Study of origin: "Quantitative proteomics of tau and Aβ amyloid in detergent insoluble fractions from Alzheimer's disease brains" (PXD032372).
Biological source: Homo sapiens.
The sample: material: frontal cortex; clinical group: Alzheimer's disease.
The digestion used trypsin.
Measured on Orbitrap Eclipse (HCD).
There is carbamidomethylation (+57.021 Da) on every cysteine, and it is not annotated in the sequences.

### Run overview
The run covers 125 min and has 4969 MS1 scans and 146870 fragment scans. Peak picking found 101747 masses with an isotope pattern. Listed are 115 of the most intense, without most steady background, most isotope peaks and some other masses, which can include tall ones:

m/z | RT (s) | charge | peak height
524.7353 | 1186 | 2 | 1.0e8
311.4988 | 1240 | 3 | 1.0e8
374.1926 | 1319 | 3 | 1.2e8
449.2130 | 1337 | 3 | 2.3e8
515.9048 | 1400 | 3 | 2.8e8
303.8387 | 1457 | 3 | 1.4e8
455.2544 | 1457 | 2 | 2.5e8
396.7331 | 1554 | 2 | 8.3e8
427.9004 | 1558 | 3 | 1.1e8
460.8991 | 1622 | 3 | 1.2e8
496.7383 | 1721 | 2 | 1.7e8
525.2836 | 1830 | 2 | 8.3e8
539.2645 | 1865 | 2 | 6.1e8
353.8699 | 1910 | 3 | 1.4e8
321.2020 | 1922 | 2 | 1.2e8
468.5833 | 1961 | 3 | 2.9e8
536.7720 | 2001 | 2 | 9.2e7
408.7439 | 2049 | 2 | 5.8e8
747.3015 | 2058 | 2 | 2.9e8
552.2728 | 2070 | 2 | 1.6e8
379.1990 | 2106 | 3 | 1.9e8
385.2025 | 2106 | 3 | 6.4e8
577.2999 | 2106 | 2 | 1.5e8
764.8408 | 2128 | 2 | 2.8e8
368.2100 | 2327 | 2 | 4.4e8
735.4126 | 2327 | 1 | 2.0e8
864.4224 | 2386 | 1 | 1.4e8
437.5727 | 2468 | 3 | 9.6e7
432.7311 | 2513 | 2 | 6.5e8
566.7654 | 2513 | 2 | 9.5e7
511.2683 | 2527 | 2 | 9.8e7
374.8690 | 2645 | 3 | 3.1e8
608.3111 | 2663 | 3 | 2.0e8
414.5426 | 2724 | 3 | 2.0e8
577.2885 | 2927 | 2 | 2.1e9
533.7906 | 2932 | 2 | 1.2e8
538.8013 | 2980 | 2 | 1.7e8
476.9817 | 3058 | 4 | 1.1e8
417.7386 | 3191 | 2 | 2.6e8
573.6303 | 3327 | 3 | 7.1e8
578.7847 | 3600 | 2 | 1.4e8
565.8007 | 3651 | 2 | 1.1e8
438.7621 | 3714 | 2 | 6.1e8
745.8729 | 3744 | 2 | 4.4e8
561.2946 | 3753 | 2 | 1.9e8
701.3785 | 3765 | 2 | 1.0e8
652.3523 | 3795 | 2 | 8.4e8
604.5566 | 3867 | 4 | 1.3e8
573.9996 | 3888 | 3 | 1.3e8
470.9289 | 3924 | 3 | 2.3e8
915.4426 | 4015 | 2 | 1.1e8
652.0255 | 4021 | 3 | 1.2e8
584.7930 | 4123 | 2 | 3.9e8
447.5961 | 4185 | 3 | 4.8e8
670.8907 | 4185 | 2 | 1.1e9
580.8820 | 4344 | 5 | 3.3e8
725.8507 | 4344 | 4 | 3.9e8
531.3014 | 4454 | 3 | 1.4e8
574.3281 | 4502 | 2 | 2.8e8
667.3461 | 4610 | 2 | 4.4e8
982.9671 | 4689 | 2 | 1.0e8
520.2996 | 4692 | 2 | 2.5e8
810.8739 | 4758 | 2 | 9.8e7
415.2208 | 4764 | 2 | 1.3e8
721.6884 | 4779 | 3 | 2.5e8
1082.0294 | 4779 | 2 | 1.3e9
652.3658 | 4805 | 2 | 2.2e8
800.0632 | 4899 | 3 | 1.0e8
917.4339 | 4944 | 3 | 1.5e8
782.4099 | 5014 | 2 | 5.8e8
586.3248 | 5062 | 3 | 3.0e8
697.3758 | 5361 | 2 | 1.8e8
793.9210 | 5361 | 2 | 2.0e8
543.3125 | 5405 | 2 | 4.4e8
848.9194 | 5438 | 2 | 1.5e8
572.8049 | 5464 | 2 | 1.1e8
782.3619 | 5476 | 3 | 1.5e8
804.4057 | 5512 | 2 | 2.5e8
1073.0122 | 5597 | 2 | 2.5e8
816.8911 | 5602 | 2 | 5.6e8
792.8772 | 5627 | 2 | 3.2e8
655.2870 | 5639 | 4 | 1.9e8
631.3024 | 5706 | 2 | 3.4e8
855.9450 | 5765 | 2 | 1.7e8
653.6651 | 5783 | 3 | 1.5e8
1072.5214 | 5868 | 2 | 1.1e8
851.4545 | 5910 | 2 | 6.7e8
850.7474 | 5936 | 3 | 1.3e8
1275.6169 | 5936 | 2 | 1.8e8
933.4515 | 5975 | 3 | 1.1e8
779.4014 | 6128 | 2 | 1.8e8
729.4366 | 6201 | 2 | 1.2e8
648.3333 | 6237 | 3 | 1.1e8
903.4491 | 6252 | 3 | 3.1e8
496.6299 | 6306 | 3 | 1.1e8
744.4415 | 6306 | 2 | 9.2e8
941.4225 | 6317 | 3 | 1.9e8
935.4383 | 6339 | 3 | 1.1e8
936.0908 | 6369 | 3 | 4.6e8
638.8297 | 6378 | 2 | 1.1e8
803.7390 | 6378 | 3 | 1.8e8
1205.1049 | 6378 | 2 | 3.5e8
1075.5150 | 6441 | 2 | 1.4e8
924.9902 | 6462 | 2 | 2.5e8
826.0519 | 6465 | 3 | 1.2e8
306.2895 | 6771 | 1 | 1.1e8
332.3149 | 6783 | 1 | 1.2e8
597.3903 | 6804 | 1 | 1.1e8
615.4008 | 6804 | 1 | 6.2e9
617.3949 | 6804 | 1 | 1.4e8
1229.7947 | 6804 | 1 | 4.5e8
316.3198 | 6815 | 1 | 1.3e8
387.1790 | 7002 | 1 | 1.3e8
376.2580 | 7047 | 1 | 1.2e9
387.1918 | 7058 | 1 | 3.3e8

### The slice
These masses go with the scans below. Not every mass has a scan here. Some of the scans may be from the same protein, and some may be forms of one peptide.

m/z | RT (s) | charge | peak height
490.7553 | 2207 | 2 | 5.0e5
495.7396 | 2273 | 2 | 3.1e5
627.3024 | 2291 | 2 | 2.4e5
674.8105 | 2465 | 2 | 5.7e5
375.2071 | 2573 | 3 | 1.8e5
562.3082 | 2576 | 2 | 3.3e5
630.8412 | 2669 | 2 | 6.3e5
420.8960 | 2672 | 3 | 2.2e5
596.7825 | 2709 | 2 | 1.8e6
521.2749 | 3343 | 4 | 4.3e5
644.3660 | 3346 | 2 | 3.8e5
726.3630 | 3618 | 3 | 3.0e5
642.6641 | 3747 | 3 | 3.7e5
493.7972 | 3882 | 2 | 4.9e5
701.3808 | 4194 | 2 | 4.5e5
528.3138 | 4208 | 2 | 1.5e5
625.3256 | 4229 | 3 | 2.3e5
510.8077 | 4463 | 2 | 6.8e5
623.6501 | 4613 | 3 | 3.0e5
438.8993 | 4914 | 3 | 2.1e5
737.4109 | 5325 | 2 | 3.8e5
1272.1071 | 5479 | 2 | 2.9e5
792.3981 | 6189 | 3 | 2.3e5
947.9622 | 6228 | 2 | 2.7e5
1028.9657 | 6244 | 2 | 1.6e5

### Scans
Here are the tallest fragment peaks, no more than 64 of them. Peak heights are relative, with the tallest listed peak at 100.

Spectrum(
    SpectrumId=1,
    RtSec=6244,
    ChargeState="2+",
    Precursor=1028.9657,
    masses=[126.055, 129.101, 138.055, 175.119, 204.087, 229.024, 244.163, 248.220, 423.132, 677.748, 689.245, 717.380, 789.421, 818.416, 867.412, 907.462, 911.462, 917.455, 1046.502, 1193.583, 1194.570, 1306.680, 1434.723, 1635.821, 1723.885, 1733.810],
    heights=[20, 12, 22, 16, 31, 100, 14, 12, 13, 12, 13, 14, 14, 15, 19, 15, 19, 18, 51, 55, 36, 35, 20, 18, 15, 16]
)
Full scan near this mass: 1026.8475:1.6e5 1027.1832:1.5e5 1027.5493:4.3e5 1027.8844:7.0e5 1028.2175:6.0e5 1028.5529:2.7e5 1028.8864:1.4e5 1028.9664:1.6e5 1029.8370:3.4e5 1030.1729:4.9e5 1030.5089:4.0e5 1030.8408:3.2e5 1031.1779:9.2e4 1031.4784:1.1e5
Interpretation: AEDCFQLFEEASQVVER
Match confidence: 90%
What each peak is: y1+ 175.119, y6+ 717.380, y8+ 917.455, y9+ 1046.502, y10+ 1193.583, y11+ 1306.680, y12+ 1434.723, internal-DCF 423.132

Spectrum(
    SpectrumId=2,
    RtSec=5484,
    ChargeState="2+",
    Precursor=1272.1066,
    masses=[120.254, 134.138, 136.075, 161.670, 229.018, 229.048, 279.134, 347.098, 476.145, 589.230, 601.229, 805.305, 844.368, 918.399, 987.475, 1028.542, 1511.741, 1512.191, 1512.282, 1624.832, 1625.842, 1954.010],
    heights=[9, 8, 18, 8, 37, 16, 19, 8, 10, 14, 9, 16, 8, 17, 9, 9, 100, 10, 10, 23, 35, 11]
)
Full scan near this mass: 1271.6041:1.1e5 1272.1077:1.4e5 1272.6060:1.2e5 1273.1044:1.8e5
Interpretation: ACDELTDILPEQEQQGLQEAVR at M+1
Match confidence: 90%
What each peak is: y9+ 1028.542, y13+ 1511.741, y14+ 1624.832, y17+ 1954.010, b3+ 347.098, b4+ 476.145, b5+ 589.230, b7+ 805.305, b8+ 918.399, y14+ 13C 1625.842

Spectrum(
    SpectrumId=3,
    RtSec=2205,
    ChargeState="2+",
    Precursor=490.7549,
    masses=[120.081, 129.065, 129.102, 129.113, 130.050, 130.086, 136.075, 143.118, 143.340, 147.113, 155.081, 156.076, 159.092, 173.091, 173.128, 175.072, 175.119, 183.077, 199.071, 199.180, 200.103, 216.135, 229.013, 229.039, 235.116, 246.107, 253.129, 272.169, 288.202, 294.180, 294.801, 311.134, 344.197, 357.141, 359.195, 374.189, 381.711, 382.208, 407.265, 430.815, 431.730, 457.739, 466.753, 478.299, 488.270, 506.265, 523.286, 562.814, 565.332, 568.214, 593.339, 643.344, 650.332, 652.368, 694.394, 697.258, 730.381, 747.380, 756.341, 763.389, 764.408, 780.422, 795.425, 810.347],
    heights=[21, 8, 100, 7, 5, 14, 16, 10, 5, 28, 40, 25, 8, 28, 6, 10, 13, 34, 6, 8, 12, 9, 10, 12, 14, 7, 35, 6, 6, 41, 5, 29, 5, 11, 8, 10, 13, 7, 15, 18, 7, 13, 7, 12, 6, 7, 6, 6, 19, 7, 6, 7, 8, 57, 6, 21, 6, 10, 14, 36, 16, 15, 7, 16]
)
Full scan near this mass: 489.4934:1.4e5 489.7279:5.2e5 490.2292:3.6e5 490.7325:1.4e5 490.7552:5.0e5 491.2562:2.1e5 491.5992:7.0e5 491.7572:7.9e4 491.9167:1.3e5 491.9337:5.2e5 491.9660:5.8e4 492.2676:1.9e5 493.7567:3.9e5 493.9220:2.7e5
Interpretation: EAQSSALFK
Match confidence: 99%
What each peak is: y1+ 147.113, y2+ 294.180, y3+ 407.265, y4+ 478.299, y5+ 565.332, y6+ 652.368, y7+ 780.422, y1-H2O+ 129.102, y1-NH3+ 130.086, y7-NH3+ 763.389, y7-H2O++ 381.711, b2-H2O+ 183.077, b3-H2O+ 311.134, a2+ 173.091, internal-SSA 246.107, Imm-F 120.081

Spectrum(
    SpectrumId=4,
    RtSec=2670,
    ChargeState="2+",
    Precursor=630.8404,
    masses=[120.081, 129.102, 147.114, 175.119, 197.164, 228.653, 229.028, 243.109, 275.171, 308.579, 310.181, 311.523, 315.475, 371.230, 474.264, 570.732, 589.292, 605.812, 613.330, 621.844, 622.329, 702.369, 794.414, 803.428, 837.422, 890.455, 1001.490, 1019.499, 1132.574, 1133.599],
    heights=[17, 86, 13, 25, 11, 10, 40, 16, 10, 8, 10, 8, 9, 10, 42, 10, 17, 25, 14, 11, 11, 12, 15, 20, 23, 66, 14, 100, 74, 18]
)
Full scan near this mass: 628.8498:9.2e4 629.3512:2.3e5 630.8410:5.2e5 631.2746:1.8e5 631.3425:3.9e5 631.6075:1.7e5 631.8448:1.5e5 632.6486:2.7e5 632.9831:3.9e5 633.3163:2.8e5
Interpretation: KLESTLDGLER
Match confidence: 99%
What each peak is: y1+ 175.119, y4+ 474.264, y5+ 589.292, y6+ 702.369, y7+ 803.428, y8+ 890.455, y9+ 1019.499, y10+ 1132.574, b3+ 371.230, y9-H2O+ 1001.490, precursor-H2O++ 621.844, precursor-NH3++ 622.329

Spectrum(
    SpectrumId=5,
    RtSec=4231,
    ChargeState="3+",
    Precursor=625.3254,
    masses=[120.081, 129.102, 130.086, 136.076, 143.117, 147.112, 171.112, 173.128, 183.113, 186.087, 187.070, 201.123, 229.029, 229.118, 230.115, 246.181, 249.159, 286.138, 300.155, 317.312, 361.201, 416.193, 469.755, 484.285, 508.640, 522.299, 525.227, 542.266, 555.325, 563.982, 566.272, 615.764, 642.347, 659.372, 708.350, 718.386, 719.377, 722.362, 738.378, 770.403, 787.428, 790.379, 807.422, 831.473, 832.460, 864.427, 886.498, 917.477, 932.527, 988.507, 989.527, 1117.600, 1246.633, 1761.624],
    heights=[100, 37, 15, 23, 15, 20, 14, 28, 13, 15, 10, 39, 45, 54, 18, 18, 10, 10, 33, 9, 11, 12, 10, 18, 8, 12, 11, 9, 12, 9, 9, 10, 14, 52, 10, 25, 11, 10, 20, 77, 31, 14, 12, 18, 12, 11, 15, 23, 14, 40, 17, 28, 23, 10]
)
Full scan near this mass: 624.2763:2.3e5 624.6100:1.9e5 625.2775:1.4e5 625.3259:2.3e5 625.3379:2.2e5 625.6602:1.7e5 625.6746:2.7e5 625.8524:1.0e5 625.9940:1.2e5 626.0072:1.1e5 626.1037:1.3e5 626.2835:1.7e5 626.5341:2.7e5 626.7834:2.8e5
Interpretation: LDAVTQEGQTLYAHLSK
Match confidence: 99%
What each peak is: y1+ 147.112, y4+ 484.285, y5+ 555.325, y6+ 718.386, y7+ 831.473, y8+ 932.527, y10+ 1117.600, y11+ 1246.633, y13++ 738.378, b2+ 229.118, b3+ 300.155, b16++ 864.427, y1-H2O+ 129.102, y1-NH3+ 130.086, a2+ 201.123, internal-DAV 286.138, Imm-Y 136.076
Likely interfering peptide: KVEQGLDFAVQGQLDVK, charge 3, m/z 625.34; its peaks: y2+ 246.181, y6+ 659.372, b7+ 770.403, y7+ 787.428, y8+ 886.498, b8+ 917.477, b9+ 988.507

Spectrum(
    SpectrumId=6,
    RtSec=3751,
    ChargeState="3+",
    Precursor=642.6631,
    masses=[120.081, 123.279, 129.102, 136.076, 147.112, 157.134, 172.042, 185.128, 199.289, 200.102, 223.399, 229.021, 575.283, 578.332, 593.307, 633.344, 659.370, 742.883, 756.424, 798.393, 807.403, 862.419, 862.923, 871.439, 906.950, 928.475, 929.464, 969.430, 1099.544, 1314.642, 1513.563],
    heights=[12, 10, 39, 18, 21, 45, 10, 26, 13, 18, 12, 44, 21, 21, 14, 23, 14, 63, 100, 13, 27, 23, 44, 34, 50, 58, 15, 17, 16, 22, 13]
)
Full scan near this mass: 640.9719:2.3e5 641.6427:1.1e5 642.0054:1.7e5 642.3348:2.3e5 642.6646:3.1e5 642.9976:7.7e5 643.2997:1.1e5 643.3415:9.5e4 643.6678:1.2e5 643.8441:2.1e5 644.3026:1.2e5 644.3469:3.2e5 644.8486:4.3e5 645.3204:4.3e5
Interpretation: IAQEGLEEKGDPEELLR
Match confidence: 99%
What each peak is: y5+ 659.370, y6+ 756.424, y8+ 928.475, y10++ 593.307, y11+ 1314.642, y13++ 742.883, y14++ 807.403, y16++ 906.950, b2+ 185.128, y14-H2O++ 798.393, y15-H2O++ 862.419, y15-NH3++ 862.923, a2+ 157.134, internal-AQ 200.102

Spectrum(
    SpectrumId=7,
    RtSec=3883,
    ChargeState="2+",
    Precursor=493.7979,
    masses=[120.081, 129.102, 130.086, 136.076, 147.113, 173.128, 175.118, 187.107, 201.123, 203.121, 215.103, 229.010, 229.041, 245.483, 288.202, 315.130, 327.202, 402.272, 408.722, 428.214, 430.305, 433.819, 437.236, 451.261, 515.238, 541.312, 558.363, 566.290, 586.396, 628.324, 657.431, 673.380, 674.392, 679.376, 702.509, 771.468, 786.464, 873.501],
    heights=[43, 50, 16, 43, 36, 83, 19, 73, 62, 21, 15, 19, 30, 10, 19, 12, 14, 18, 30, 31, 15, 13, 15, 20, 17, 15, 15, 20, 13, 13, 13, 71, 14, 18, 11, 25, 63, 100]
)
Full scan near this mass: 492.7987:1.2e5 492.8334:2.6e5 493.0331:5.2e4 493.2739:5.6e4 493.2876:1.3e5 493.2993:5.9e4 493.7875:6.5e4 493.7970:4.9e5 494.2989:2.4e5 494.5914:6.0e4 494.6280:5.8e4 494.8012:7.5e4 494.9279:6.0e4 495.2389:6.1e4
Interpretation: LSLDQALVK
Match confidence: 99%
What each peak is: y1+ 147.113, y4+ 430.305, y5+ 558.363, y6+ 673.380, y7+ 786.464, y8+ 873.501, b2+ 201.123, b6+ 628.324, y1-H2O+ 129.102, y1-NH3+ 130.086, a2+ 173.128, internal-DQA 315.130, internal-LDQA 428.214

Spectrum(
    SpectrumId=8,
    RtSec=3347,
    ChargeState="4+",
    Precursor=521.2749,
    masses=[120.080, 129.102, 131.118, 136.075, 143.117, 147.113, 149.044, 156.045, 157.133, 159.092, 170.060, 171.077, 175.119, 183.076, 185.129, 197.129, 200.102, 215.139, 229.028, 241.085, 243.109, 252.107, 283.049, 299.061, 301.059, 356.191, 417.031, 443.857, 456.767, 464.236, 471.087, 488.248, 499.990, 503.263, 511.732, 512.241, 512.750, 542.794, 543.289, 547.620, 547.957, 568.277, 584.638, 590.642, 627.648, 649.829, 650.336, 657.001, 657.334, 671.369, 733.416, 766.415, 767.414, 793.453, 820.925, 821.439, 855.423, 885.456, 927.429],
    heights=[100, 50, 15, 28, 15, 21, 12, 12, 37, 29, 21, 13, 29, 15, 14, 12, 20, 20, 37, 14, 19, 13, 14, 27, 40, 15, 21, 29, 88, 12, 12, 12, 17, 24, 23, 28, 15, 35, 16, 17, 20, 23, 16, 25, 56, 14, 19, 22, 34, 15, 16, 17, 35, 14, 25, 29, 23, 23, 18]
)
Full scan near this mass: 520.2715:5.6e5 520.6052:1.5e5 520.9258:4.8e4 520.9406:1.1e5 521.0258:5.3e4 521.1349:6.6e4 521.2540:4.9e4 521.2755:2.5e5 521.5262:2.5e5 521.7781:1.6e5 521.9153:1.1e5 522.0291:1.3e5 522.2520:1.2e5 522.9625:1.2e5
Relative to scan 6, this peptide measures about 156.10 Da heavier. The peaks in common include scan 6's b2+. Shifted by that mass, divided by the ion's charge: that scan's y10++ to 671.369 (y11++ here), y13++ to 820.925 (y14++ here), y14++ to 885.456 (y15++ here).
Interpretation: IAQEGLEEKGDPEELLRR
Match confidence: 90%
What each peak is: y1+ 175.119, y7++ 456.767, y9++ 542.794, y11++ 671.369, y14++ 820.925, y14+++ 547.620, y15++ 885.456, y15+++ 590.642, y17+++ 657.001, b2+ 185.129, a2+ 157.133, y14+++ 13C 547.957, y17+++ 13C 657.334

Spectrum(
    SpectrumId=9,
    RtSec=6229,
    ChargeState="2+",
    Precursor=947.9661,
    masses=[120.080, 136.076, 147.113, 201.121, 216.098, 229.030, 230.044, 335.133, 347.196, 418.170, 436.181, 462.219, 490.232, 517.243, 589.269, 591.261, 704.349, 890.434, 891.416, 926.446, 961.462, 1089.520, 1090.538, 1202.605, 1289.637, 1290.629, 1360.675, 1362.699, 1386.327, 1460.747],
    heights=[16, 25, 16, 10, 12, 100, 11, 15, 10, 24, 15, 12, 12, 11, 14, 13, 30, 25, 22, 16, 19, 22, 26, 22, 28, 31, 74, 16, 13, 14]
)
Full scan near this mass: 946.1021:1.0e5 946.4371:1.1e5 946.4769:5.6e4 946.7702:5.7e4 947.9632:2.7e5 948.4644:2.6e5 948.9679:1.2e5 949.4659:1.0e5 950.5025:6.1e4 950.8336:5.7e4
Interpretation: YGNTVASLQAWLEDAEK
Match confidence: 99%
What each peak is: y1+ 147.113, y3+ 347.196, y4+ 462.219, y5+ 591.261, y6+ 704.349, y7+ 890.434, y8+ 961.462, y9+ 1089.520, y10+ 1202.605, y11+ 1289.637, y12+ 1360.675, b3+ 335.133, b4+ 436.181, b4-H2O+ 418.170, b5-H2O+ 517.243, internal-NT 216.098, Imm-Y 136.076

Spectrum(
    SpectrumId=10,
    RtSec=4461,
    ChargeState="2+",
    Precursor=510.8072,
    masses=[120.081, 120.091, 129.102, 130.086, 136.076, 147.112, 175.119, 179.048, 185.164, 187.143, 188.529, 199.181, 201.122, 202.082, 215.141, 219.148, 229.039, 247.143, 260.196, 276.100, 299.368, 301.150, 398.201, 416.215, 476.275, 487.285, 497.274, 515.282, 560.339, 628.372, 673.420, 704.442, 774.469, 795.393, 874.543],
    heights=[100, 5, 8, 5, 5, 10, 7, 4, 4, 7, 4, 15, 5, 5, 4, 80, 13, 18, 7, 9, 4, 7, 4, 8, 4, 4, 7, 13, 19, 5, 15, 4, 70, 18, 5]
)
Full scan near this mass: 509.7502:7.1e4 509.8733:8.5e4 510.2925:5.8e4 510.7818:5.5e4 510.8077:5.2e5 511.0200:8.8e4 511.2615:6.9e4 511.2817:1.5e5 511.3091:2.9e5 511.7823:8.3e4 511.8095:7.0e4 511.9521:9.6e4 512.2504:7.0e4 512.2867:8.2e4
Interpretation: FVTLSNVLK
Match confidence: 99%
What each peak is: y1+ 147.112, y2+ 260.196, y5+ 560.339, y6+ 673.420, y7+ 774.469, b2+ 247.143, y1-H2O+ 129.102, y1-NH3+ 130.086, a2+ 219.148, internal-VT 201.122, internal-SN 202.082, internal-SNV 301.150, internal-TLSN 416.215, Imm-F 120.081

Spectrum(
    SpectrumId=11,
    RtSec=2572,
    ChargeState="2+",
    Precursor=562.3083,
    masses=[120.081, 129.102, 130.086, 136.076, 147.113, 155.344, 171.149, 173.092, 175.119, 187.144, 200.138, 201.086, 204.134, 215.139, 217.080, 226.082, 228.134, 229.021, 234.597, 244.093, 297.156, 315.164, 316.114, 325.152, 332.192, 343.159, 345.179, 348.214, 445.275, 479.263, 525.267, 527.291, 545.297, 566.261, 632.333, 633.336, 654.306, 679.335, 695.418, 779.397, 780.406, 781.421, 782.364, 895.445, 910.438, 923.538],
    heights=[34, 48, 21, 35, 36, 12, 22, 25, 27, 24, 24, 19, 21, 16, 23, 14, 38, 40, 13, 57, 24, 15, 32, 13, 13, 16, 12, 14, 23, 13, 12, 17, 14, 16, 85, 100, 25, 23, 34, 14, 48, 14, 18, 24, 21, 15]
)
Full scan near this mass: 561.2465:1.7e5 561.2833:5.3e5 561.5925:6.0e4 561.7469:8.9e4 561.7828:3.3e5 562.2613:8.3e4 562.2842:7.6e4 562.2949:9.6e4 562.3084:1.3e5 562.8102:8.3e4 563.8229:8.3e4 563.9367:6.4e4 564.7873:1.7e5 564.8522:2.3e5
Interpretation: AEDLHLLQGK
Match confidence: 99%
What each peak is: y1+ 147.113, y2+ 204.134, y3+ 332.192, y4+ 445.275, y6+ 695.418, y6++ 348.214, y8+ 923.538, b2+ 201.086, b3+ 316.114, b5+ 566.261, b6+ 679.335, y1-H2O+ 129.102, y1-NH3+ 130.086, y3-NH3+ 315.164, a2+ 173.092, internal-DLHL 479.263

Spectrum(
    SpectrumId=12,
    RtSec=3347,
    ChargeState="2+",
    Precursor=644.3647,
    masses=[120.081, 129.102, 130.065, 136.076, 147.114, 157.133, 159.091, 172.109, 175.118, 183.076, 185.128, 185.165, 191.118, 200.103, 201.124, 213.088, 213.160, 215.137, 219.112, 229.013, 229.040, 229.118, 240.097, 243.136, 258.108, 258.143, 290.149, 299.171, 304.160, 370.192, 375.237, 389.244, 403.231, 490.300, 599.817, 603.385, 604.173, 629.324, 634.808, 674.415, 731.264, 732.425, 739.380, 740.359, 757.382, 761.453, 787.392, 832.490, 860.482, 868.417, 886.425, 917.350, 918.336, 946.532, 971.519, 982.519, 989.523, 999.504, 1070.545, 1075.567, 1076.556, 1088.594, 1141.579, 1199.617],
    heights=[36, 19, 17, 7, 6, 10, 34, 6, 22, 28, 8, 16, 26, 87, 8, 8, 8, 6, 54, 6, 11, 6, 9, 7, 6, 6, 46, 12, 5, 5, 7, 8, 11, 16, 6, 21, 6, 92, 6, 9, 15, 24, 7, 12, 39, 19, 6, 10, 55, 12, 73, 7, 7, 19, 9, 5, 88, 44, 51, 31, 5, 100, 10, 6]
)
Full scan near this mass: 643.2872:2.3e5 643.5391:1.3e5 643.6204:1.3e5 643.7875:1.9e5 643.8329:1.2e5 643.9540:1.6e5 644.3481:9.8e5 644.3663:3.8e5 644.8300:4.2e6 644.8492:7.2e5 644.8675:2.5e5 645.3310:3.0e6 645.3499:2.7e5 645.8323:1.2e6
Interpretation: VLENASSVIVTR
Match confidence: 90%
What each peak is: y1+ 175.118, y3+ 375.237, y6+ 674.415, y7+ 761.453, y8+ 832.490, y9+ 946.532, y10+ 1075.567, b2+ 213.160, a2+ 185.165
Likely interfering peptide: FAALEQPEVER, charge 2, m/z 644.83; its peaks: b2+ 219.112, b3+ 290.149, y2+ 304.160, y3+ 403.231, y5+ 629.324, y6+ 757.382, y7+ 886.425, y9+ 1070.545, y10+ 1141.579

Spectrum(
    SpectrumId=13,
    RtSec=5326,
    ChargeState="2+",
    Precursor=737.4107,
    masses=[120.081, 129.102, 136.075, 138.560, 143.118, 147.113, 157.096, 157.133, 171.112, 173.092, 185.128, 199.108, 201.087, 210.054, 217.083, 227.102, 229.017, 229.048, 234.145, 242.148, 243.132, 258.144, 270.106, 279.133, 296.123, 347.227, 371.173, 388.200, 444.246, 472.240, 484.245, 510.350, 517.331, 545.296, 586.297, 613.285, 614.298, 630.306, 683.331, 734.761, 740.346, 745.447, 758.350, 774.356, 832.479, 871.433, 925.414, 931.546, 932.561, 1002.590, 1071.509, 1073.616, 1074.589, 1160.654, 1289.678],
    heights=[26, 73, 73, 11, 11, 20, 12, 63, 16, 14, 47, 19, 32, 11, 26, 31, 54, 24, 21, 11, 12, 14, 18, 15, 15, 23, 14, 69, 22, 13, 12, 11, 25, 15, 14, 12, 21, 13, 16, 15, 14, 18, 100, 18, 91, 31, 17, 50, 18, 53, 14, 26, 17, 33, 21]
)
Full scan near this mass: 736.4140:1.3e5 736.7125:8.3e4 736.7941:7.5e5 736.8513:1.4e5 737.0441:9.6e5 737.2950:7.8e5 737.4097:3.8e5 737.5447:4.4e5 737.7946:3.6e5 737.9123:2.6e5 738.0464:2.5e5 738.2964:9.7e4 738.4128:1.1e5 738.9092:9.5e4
Interpretation: ALESAAVSLDGILSK
Match confidence: 99%
What each peak is: y1+ 147.113, y2+ 234.145, y3+ 347.227, y5+ 517.331, y7+ 745.447, y8+ 832.479, y9+ 931.546, y10+ 1002.590, y11+ 1073.616, y12+ 1160.654, y13+ 1289.678, b2+ 185.128, b5+ 472.240, y1-H2O+ 129.102, a2+ 157.133, a5+ 444.246, internal-AAV 242.148, internal-AVS 258.144

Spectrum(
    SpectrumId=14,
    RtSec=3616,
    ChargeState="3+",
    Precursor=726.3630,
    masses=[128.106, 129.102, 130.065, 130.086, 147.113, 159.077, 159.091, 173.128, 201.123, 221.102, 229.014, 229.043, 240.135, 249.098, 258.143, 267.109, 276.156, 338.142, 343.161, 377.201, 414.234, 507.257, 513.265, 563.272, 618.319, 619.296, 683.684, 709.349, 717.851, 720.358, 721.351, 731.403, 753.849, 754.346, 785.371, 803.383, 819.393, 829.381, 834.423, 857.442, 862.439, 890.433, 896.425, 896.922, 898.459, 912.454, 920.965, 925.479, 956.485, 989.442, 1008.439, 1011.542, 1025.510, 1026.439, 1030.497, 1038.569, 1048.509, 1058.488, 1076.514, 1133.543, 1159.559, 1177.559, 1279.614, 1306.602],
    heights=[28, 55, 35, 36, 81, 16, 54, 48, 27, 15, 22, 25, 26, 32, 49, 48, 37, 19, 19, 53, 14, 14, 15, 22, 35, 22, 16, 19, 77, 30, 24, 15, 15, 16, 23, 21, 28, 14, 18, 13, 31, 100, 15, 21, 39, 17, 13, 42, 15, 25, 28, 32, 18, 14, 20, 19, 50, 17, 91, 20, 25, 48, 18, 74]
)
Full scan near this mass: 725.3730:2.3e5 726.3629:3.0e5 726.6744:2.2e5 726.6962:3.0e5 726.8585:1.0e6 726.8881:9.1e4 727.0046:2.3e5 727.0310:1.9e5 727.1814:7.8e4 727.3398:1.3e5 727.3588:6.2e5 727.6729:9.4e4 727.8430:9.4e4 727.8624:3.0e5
Interpretation: EHAQCLEGTILGHLSQQQK
Match confidence: 90%
What each peak is: y1+ 147.113, y5+ 618.319, y6+ 731.403, y8+ 925.479, y9+ 1038.569, b2+ 267.109, b3+ 338.142, b9+ 1026.439, y1-H2O+ 129.102, y1-NH3+ 130.086, y2-NH3+ 258.143, b2-H2O+ 249.098, precursor-H2O+++ 720.358
Likely interfering peptide: GRFEELSAWTEK, charge 2, m/z 726.86; its peaks: y2+ 276.156, y3+ 377.201, y6+ 721.351, b7+ 819.393, b8+ 890.433, b9+ 1076.514, b10+ 1177.559, b11+ 1306.602

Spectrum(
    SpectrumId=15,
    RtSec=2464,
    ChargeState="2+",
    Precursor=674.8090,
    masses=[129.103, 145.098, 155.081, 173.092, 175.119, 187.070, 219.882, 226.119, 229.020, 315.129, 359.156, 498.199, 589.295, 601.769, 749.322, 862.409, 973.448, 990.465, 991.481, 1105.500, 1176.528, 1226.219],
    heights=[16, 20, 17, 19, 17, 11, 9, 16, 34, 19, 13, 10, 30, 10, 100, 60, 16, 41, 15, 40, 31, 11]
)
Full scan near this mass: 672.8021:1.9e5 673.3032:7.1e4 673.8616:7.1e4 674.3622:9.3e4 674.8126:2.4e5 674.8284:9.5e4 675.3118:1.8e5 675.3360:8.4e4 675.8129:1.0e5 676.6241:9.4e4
Interpretation: ATADQLCGEVER
Match confidence: 99%
What each peak is: y1+ 175.119, y5+ 589.295, y6+ 749.322, y7+ 862.409, y8+ 990.465, y9+ 1105.500, y10+ 1176.528, b2+ 173.092, b4+ 359.156, y8-NH3+ 973.448, b2-H2O+ 155.081, b3-H2O+ 226.119, a2+ 145.098, internal-AD 187.070, internal-ADQ 315.129

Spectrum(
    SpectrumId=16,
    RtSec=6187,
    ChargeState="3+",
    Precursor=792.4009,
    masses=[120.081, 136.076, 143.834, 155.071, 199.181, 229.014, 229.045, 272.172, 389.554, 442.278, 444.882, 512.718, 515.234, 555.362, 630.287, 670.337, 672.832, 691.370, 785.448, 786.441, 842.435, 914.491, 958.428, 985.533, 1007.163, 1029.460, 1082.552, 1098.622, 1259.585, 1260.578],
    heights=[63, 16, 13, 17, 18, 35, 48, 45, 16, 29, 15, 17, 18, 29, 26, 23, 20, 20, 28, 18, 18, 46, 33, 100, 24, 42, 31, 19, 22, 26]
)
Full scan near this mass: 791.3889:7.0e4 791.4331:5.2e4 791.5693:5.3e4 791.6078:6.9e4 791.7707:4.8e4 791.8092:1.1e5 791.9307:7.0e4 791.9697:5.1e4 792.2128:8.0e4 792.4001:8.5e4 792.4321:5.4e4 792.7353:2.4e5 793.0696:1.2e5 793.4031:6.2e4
Interpretation: SNRENLEDAFTIAETELGIPR
Match confidence: 90%
What each peak is: y2+ 272.172, y4+ 442.278, y5+ 555.362, y7+ 785.448, y8+ 914.491, y9+ 985.533, y10+ 1098.622, b8+ 958.428, b9+ 1029.460, b9++ 515.234, b11-H2O++ 630.287, Imm-F 120.081

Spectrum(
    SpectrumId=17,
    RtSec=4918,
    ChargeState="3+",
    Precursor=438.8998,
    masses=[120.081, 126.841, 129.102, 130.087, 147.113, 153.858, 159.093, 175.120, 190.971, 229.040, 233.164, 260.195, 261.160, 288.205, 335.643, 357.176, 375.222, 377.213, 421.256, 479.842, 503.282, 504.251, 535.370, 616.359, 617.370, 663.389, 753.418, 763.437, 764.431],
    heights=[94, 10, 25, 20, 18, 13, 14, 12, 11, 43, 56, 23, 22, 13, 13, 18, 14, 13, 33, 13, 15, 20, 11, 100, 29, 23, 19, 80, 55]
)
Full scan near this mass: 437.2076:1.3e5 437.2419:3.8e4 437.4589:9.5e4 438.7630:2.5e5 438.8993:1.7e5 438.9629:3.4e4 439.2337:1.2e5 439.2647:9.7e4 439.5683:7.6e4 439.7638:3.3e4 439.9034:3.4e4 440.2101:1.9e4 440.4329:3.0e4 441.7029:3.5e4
Interpretation: LFDWHIQLDK
Match confidence: 99%
What each peak is: y1+ 147.113, y3+ 375.222, y4+ 503.282, y5+ 616.359, y6+ 753.418, y6++ 377.213, b2+ 261.160, y1-H2O+ 129.102, y1-NH3+ 130.087, a2+ 233.164, internal-QLD 357.176, Imm-F 120.081, Imm-W 159.093

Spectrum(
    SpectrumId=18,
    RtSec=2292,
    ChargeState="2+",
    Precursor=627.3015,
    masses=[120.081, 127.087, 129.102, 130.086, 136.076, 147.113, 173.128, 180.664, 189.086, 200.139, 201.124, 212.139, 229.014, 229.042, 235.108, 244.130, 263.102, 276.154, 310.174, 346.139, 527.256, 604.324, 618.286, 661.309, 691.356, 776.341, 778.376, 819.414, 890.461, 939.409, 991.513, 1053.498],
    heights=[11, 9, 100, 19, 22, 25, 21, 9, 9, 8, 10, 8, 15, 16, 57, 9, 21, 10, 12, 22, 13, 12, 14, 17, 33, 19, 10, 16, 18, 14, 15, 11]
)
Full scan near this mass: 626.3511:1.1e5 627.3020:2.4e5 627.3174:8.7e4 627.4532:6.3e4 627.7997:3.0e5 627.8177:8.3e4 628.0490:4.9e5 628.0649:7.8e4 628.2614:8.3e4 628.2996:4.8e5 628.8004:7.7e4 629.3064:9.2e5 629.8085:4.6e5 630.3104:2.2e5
Interpretation: DFTAQSTQVEK
Match confidence: 99%
What each peak is: y1+ 147.113, y2+ 276.154, y5+ 604.324, y6+ 691.356, y7+ 819.414, y8+ 890.461, y9+ 991.513, b2+ 263.102, y1-H2O+ 129.102, y1-NH3+ 130.086, b3-H2O+ 346.139, a2+ 235.108, internal-ST 189.086, Imm-F 120.081

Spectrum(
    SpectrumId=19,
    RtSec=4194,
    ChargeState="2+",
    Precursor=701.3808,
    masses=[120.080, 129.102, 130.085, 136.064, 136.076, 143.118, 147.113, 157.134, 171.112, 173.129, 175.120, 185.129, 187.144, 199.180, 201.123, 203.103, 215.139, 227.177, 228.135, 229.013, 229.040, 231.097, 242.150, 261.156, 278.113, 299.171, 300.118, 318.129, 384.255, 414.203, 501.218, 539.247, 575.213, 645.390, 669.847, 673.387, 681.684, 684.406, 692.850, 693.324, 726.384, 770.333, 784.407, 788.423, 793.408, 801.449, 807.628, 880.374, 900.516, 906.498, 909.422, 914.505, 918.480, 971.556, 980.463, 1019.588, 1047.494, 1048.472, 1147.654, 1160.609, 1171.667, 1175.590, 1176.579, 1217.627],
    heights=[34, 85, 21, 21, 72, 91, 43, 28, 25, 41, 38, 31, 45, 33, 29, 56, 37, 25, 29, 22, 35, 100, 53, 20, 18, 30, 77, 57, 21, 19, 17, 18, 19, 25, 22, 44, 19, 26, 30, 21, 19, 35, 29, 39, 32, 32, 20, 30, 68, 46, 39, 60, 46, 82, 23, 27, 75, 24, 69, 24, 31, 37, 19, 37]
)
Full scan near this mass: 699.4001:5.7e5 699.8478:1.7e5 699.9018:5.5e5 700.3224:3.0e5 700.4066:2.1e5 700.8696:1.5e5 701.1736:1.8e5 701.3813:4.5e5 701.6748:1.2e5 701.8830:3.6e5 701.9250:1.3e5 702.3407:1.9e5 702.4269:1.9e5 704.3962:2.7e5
Interpretation: TESIAVQAENLVK
Match confidence: 99%
What each peak is: y1+ 147.113, y6+ 673.387, y7+ 801.449, y8+ 900.516, y9+ 971.556, y11+ 1171.667, b2+ 231.097, b3+ 318.129, y1-H2O+ 129.102, y1-NH3+ 130.085, b3-H2O+ 300.118, a2+ 203.103, internal-AVQ 299.171

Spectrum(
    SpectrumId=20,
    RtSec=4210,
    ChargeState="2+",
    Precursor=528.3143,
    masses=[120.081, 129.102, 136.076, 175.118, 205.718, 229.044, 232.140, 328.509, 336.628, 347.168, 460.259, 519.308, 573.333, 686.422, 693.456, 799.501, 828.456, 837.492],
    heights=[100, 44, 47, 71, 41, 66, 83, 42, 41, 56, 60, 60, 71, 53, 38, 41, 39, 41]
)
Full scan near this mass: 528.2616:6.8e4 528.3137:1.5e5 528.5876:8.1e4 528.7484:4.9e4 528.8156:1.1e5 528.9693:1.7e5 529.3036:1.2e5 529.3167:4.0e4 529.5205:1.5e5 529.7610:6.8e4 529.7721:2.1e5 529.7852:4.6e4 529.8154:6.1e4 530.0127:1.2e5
Interpretation: QQLLLLN(+0.98)GR
Match confidence: 99%
What each peak is: y1+ 175.118, y2+ 232.140, y3+ 347.168, y5+ 573.333, y6+ 686.422, y7+ 799.501, precursor-H2O++ 519.308

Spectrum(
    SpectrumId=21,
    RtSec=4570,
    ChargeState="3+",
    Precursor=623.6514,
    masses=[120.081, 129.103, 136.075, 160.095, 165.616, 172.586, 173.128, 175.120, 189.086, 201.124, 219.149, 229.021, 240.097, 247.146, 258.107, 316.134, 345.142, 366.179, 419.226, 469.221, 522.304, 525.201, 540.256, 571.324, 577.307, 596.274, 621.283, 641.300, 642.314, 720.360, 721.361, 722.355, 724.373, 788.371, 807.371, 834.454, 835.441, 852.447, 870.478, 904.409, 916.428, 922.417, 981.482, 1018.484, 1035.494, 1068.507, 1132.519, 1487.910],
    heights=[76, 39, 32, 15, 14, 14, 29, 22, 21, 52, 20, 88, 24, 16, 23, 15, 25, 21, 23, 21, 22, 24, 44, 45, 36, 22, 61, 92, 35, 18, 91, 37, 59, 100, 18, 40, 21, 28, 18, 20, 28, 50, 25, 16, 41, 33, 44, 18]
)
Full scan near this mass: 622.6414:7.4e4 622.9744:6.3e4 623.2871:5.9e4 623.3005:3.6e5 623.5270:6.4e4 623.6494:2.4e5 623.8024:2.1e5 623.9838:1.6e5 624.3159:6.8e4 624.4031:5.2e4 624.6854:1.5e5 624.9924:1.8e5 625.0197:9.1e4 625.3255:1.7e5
Interpretation: LHDLQNILDSVSDGQSK
Match confidence: 99%
What each peak is: y4+ 419.226, y6+ 621.283, y7+ 720.360, y8+ 807.371, y9+ 922.417, y10+ 1035.494, b3+ 366.179, b6+ 721.361, b7+ 834.454, y1-H2O+ 129.103, y9-H2O+ 904.409, y10-NH3+ 1018.484

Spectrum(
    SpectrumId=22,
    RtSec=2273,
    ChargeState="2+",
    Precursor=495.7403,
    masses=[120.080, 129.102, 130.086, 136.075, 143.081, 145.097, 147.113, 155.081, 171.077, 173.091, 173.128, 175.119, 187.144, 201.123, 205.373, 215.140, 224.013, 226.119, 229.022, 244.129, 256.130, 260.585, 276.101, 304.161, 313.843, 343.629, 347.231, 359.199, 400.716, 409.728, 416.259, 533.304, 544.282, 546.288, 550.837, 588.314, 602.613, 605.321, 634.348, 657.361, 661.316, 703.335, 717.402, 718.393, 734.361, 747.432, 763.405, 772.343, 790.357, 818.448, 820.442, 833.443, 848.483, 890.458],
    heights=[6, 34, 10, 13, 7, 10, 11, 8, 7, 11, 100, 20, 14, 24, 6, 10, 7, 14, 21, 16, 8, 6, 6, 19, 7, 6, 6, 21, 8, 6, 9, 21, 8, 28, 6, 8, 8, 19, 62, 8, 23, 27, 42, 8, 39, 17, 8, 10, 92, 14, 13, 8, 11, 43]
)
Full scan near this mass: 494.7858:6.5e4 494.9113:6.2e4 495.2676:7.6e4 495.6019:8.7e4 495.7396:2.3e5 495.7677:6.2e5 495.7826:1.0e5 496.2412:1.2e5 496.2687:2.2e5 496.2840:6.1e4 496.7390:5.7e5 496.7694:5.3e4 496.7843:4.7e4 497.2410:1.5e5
Interpretation: SIEDIEER
Match confidence: 98%
What each peak is: y1+ 175.119, y2+ 304.161, y4+ 546.288, y5+ 661.316, y6+ 790.357, b2+ 201.123, y6-H2O+ 772.343, a2+ 173.128

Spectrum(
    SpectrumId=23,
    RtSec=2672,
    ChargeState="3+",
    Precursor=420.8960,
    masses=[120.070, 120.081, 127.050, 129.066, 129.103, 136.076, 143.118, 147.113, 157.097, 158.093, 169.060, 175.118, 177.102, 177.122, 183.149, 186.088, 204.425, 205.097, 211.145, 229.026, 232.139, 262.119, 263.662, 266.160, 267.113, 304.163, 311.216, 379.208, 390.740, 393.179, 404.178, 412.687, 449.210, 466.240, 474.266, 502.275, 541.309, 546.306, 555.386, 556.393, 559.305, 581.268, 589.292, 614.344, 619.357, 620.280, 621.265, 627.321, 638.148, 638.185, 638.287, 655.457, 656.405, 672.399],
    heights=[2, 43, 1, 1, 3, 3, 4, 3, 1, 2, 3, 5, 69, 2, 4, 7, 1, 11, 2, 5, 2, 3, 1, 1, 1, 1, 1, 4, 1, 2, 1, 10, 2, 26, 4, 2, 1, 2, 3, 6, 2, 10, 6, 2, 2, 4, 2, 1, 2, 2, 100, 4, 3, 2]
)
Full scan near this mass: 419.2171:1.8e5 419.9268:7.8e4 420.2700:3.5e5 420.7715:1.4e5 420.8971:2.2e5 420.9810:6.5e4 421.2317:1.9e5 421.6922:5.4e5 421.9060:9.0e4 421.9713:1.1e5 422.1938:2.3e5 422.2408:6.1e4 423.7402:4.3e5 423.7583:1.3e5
Same neutral mass as scan 4, at another charge and at about the same time. Shared peaks include scan 4's y1+, y4+ and y5+.
Interpretation: KLESTLDGLER
Match confidence: 90%
What each peak is: y1+ 175.118, y2+ 304.163, y4+ 474.266, y5+ 589.292, b5+ 559.305, b6+ 672.399, y1-NH3+ 158.093

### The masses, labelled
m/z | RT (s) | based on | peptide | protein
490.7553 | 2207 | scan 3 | EAQSSALFK | SYNE1
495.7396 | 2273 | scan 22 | SIEDIEER | SYNE1
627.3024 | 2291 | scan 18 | DFTAQSTQVEK | SYNE1
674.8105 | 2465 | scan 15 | ATADQLCGEVER | SYNE1
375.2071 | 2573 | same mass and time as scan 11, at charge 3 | AEDLHLLQGK | SYNE1
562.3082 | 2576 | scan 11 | AEDLHLLQGK | SYNE1
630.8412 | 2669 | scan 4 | KLESTLDGLER | SYNE1
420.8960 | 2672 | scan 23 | KLESTLDGLER | SYNE1
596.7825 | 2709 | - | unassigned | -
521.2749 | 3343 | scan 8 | IAQEGLEEKGDPEELLRR | SYNE1
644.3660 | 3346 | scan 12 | VLENASSVIVTR | SYNE1
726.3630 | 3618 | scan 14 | EHAQCLEGTILGHLSQQQK | SYNE1
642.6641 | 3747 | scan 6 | IAQEGLEEKGDPEELLR | SYNE1
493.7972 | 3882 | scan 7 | LSLDQALVK | SYNE1
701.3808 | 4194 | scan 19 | TESIAVQAENLVK | SYNE1
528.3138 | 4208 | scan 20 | QQLLLLN(+0.98)GR | SYNE1
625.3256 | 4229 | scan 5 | LDAVTQEGQTLYAHLSK | SYNE1
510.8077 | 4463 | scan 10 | FVTLSNVLK | SYNE1
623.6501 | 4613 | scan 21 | LHDLQNILDSVSDGQSK | SYNE1
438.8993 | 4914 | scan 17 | LFDWHIQLDK | SYNE1
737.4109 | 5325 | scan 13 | ALESAAVSLDGILSK | SYNE1
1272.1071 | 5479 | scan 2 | ACDELTDILPEQEQQGLQEAVR at M+1 | SYNE1
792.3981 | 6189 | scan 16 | SNRENLEDAFTIAETELGIPR | SYNE1
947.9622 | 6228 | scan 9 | YGNTVASLQAWLEDAEK | SYNE1
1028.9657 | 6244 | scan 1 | AEDCFQLFEEASQVVER | SYNE1

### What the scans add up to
- Scans 1, 2, 3, 4, 5, 6, 7, 8, 9, 10, 11, 12, 13, 14, 15, 16, 17, 18, 19, 20, 21, 22 and 23: 22 peptides of Nesprin-1 (SYNE1, Q8NF91). These scans cover residues 234-254, 378-386, 396-405, 618-634, 681-689, 844-852, 882-890, 945-962, 981-1002, 1316-1326, 1389-1401, 1538-1556, 1836-1862, 1918-1932, 1950-1961, 1993-2000, 2101-2112, 2301-2311 and 2446-2479 of its 8797 residues.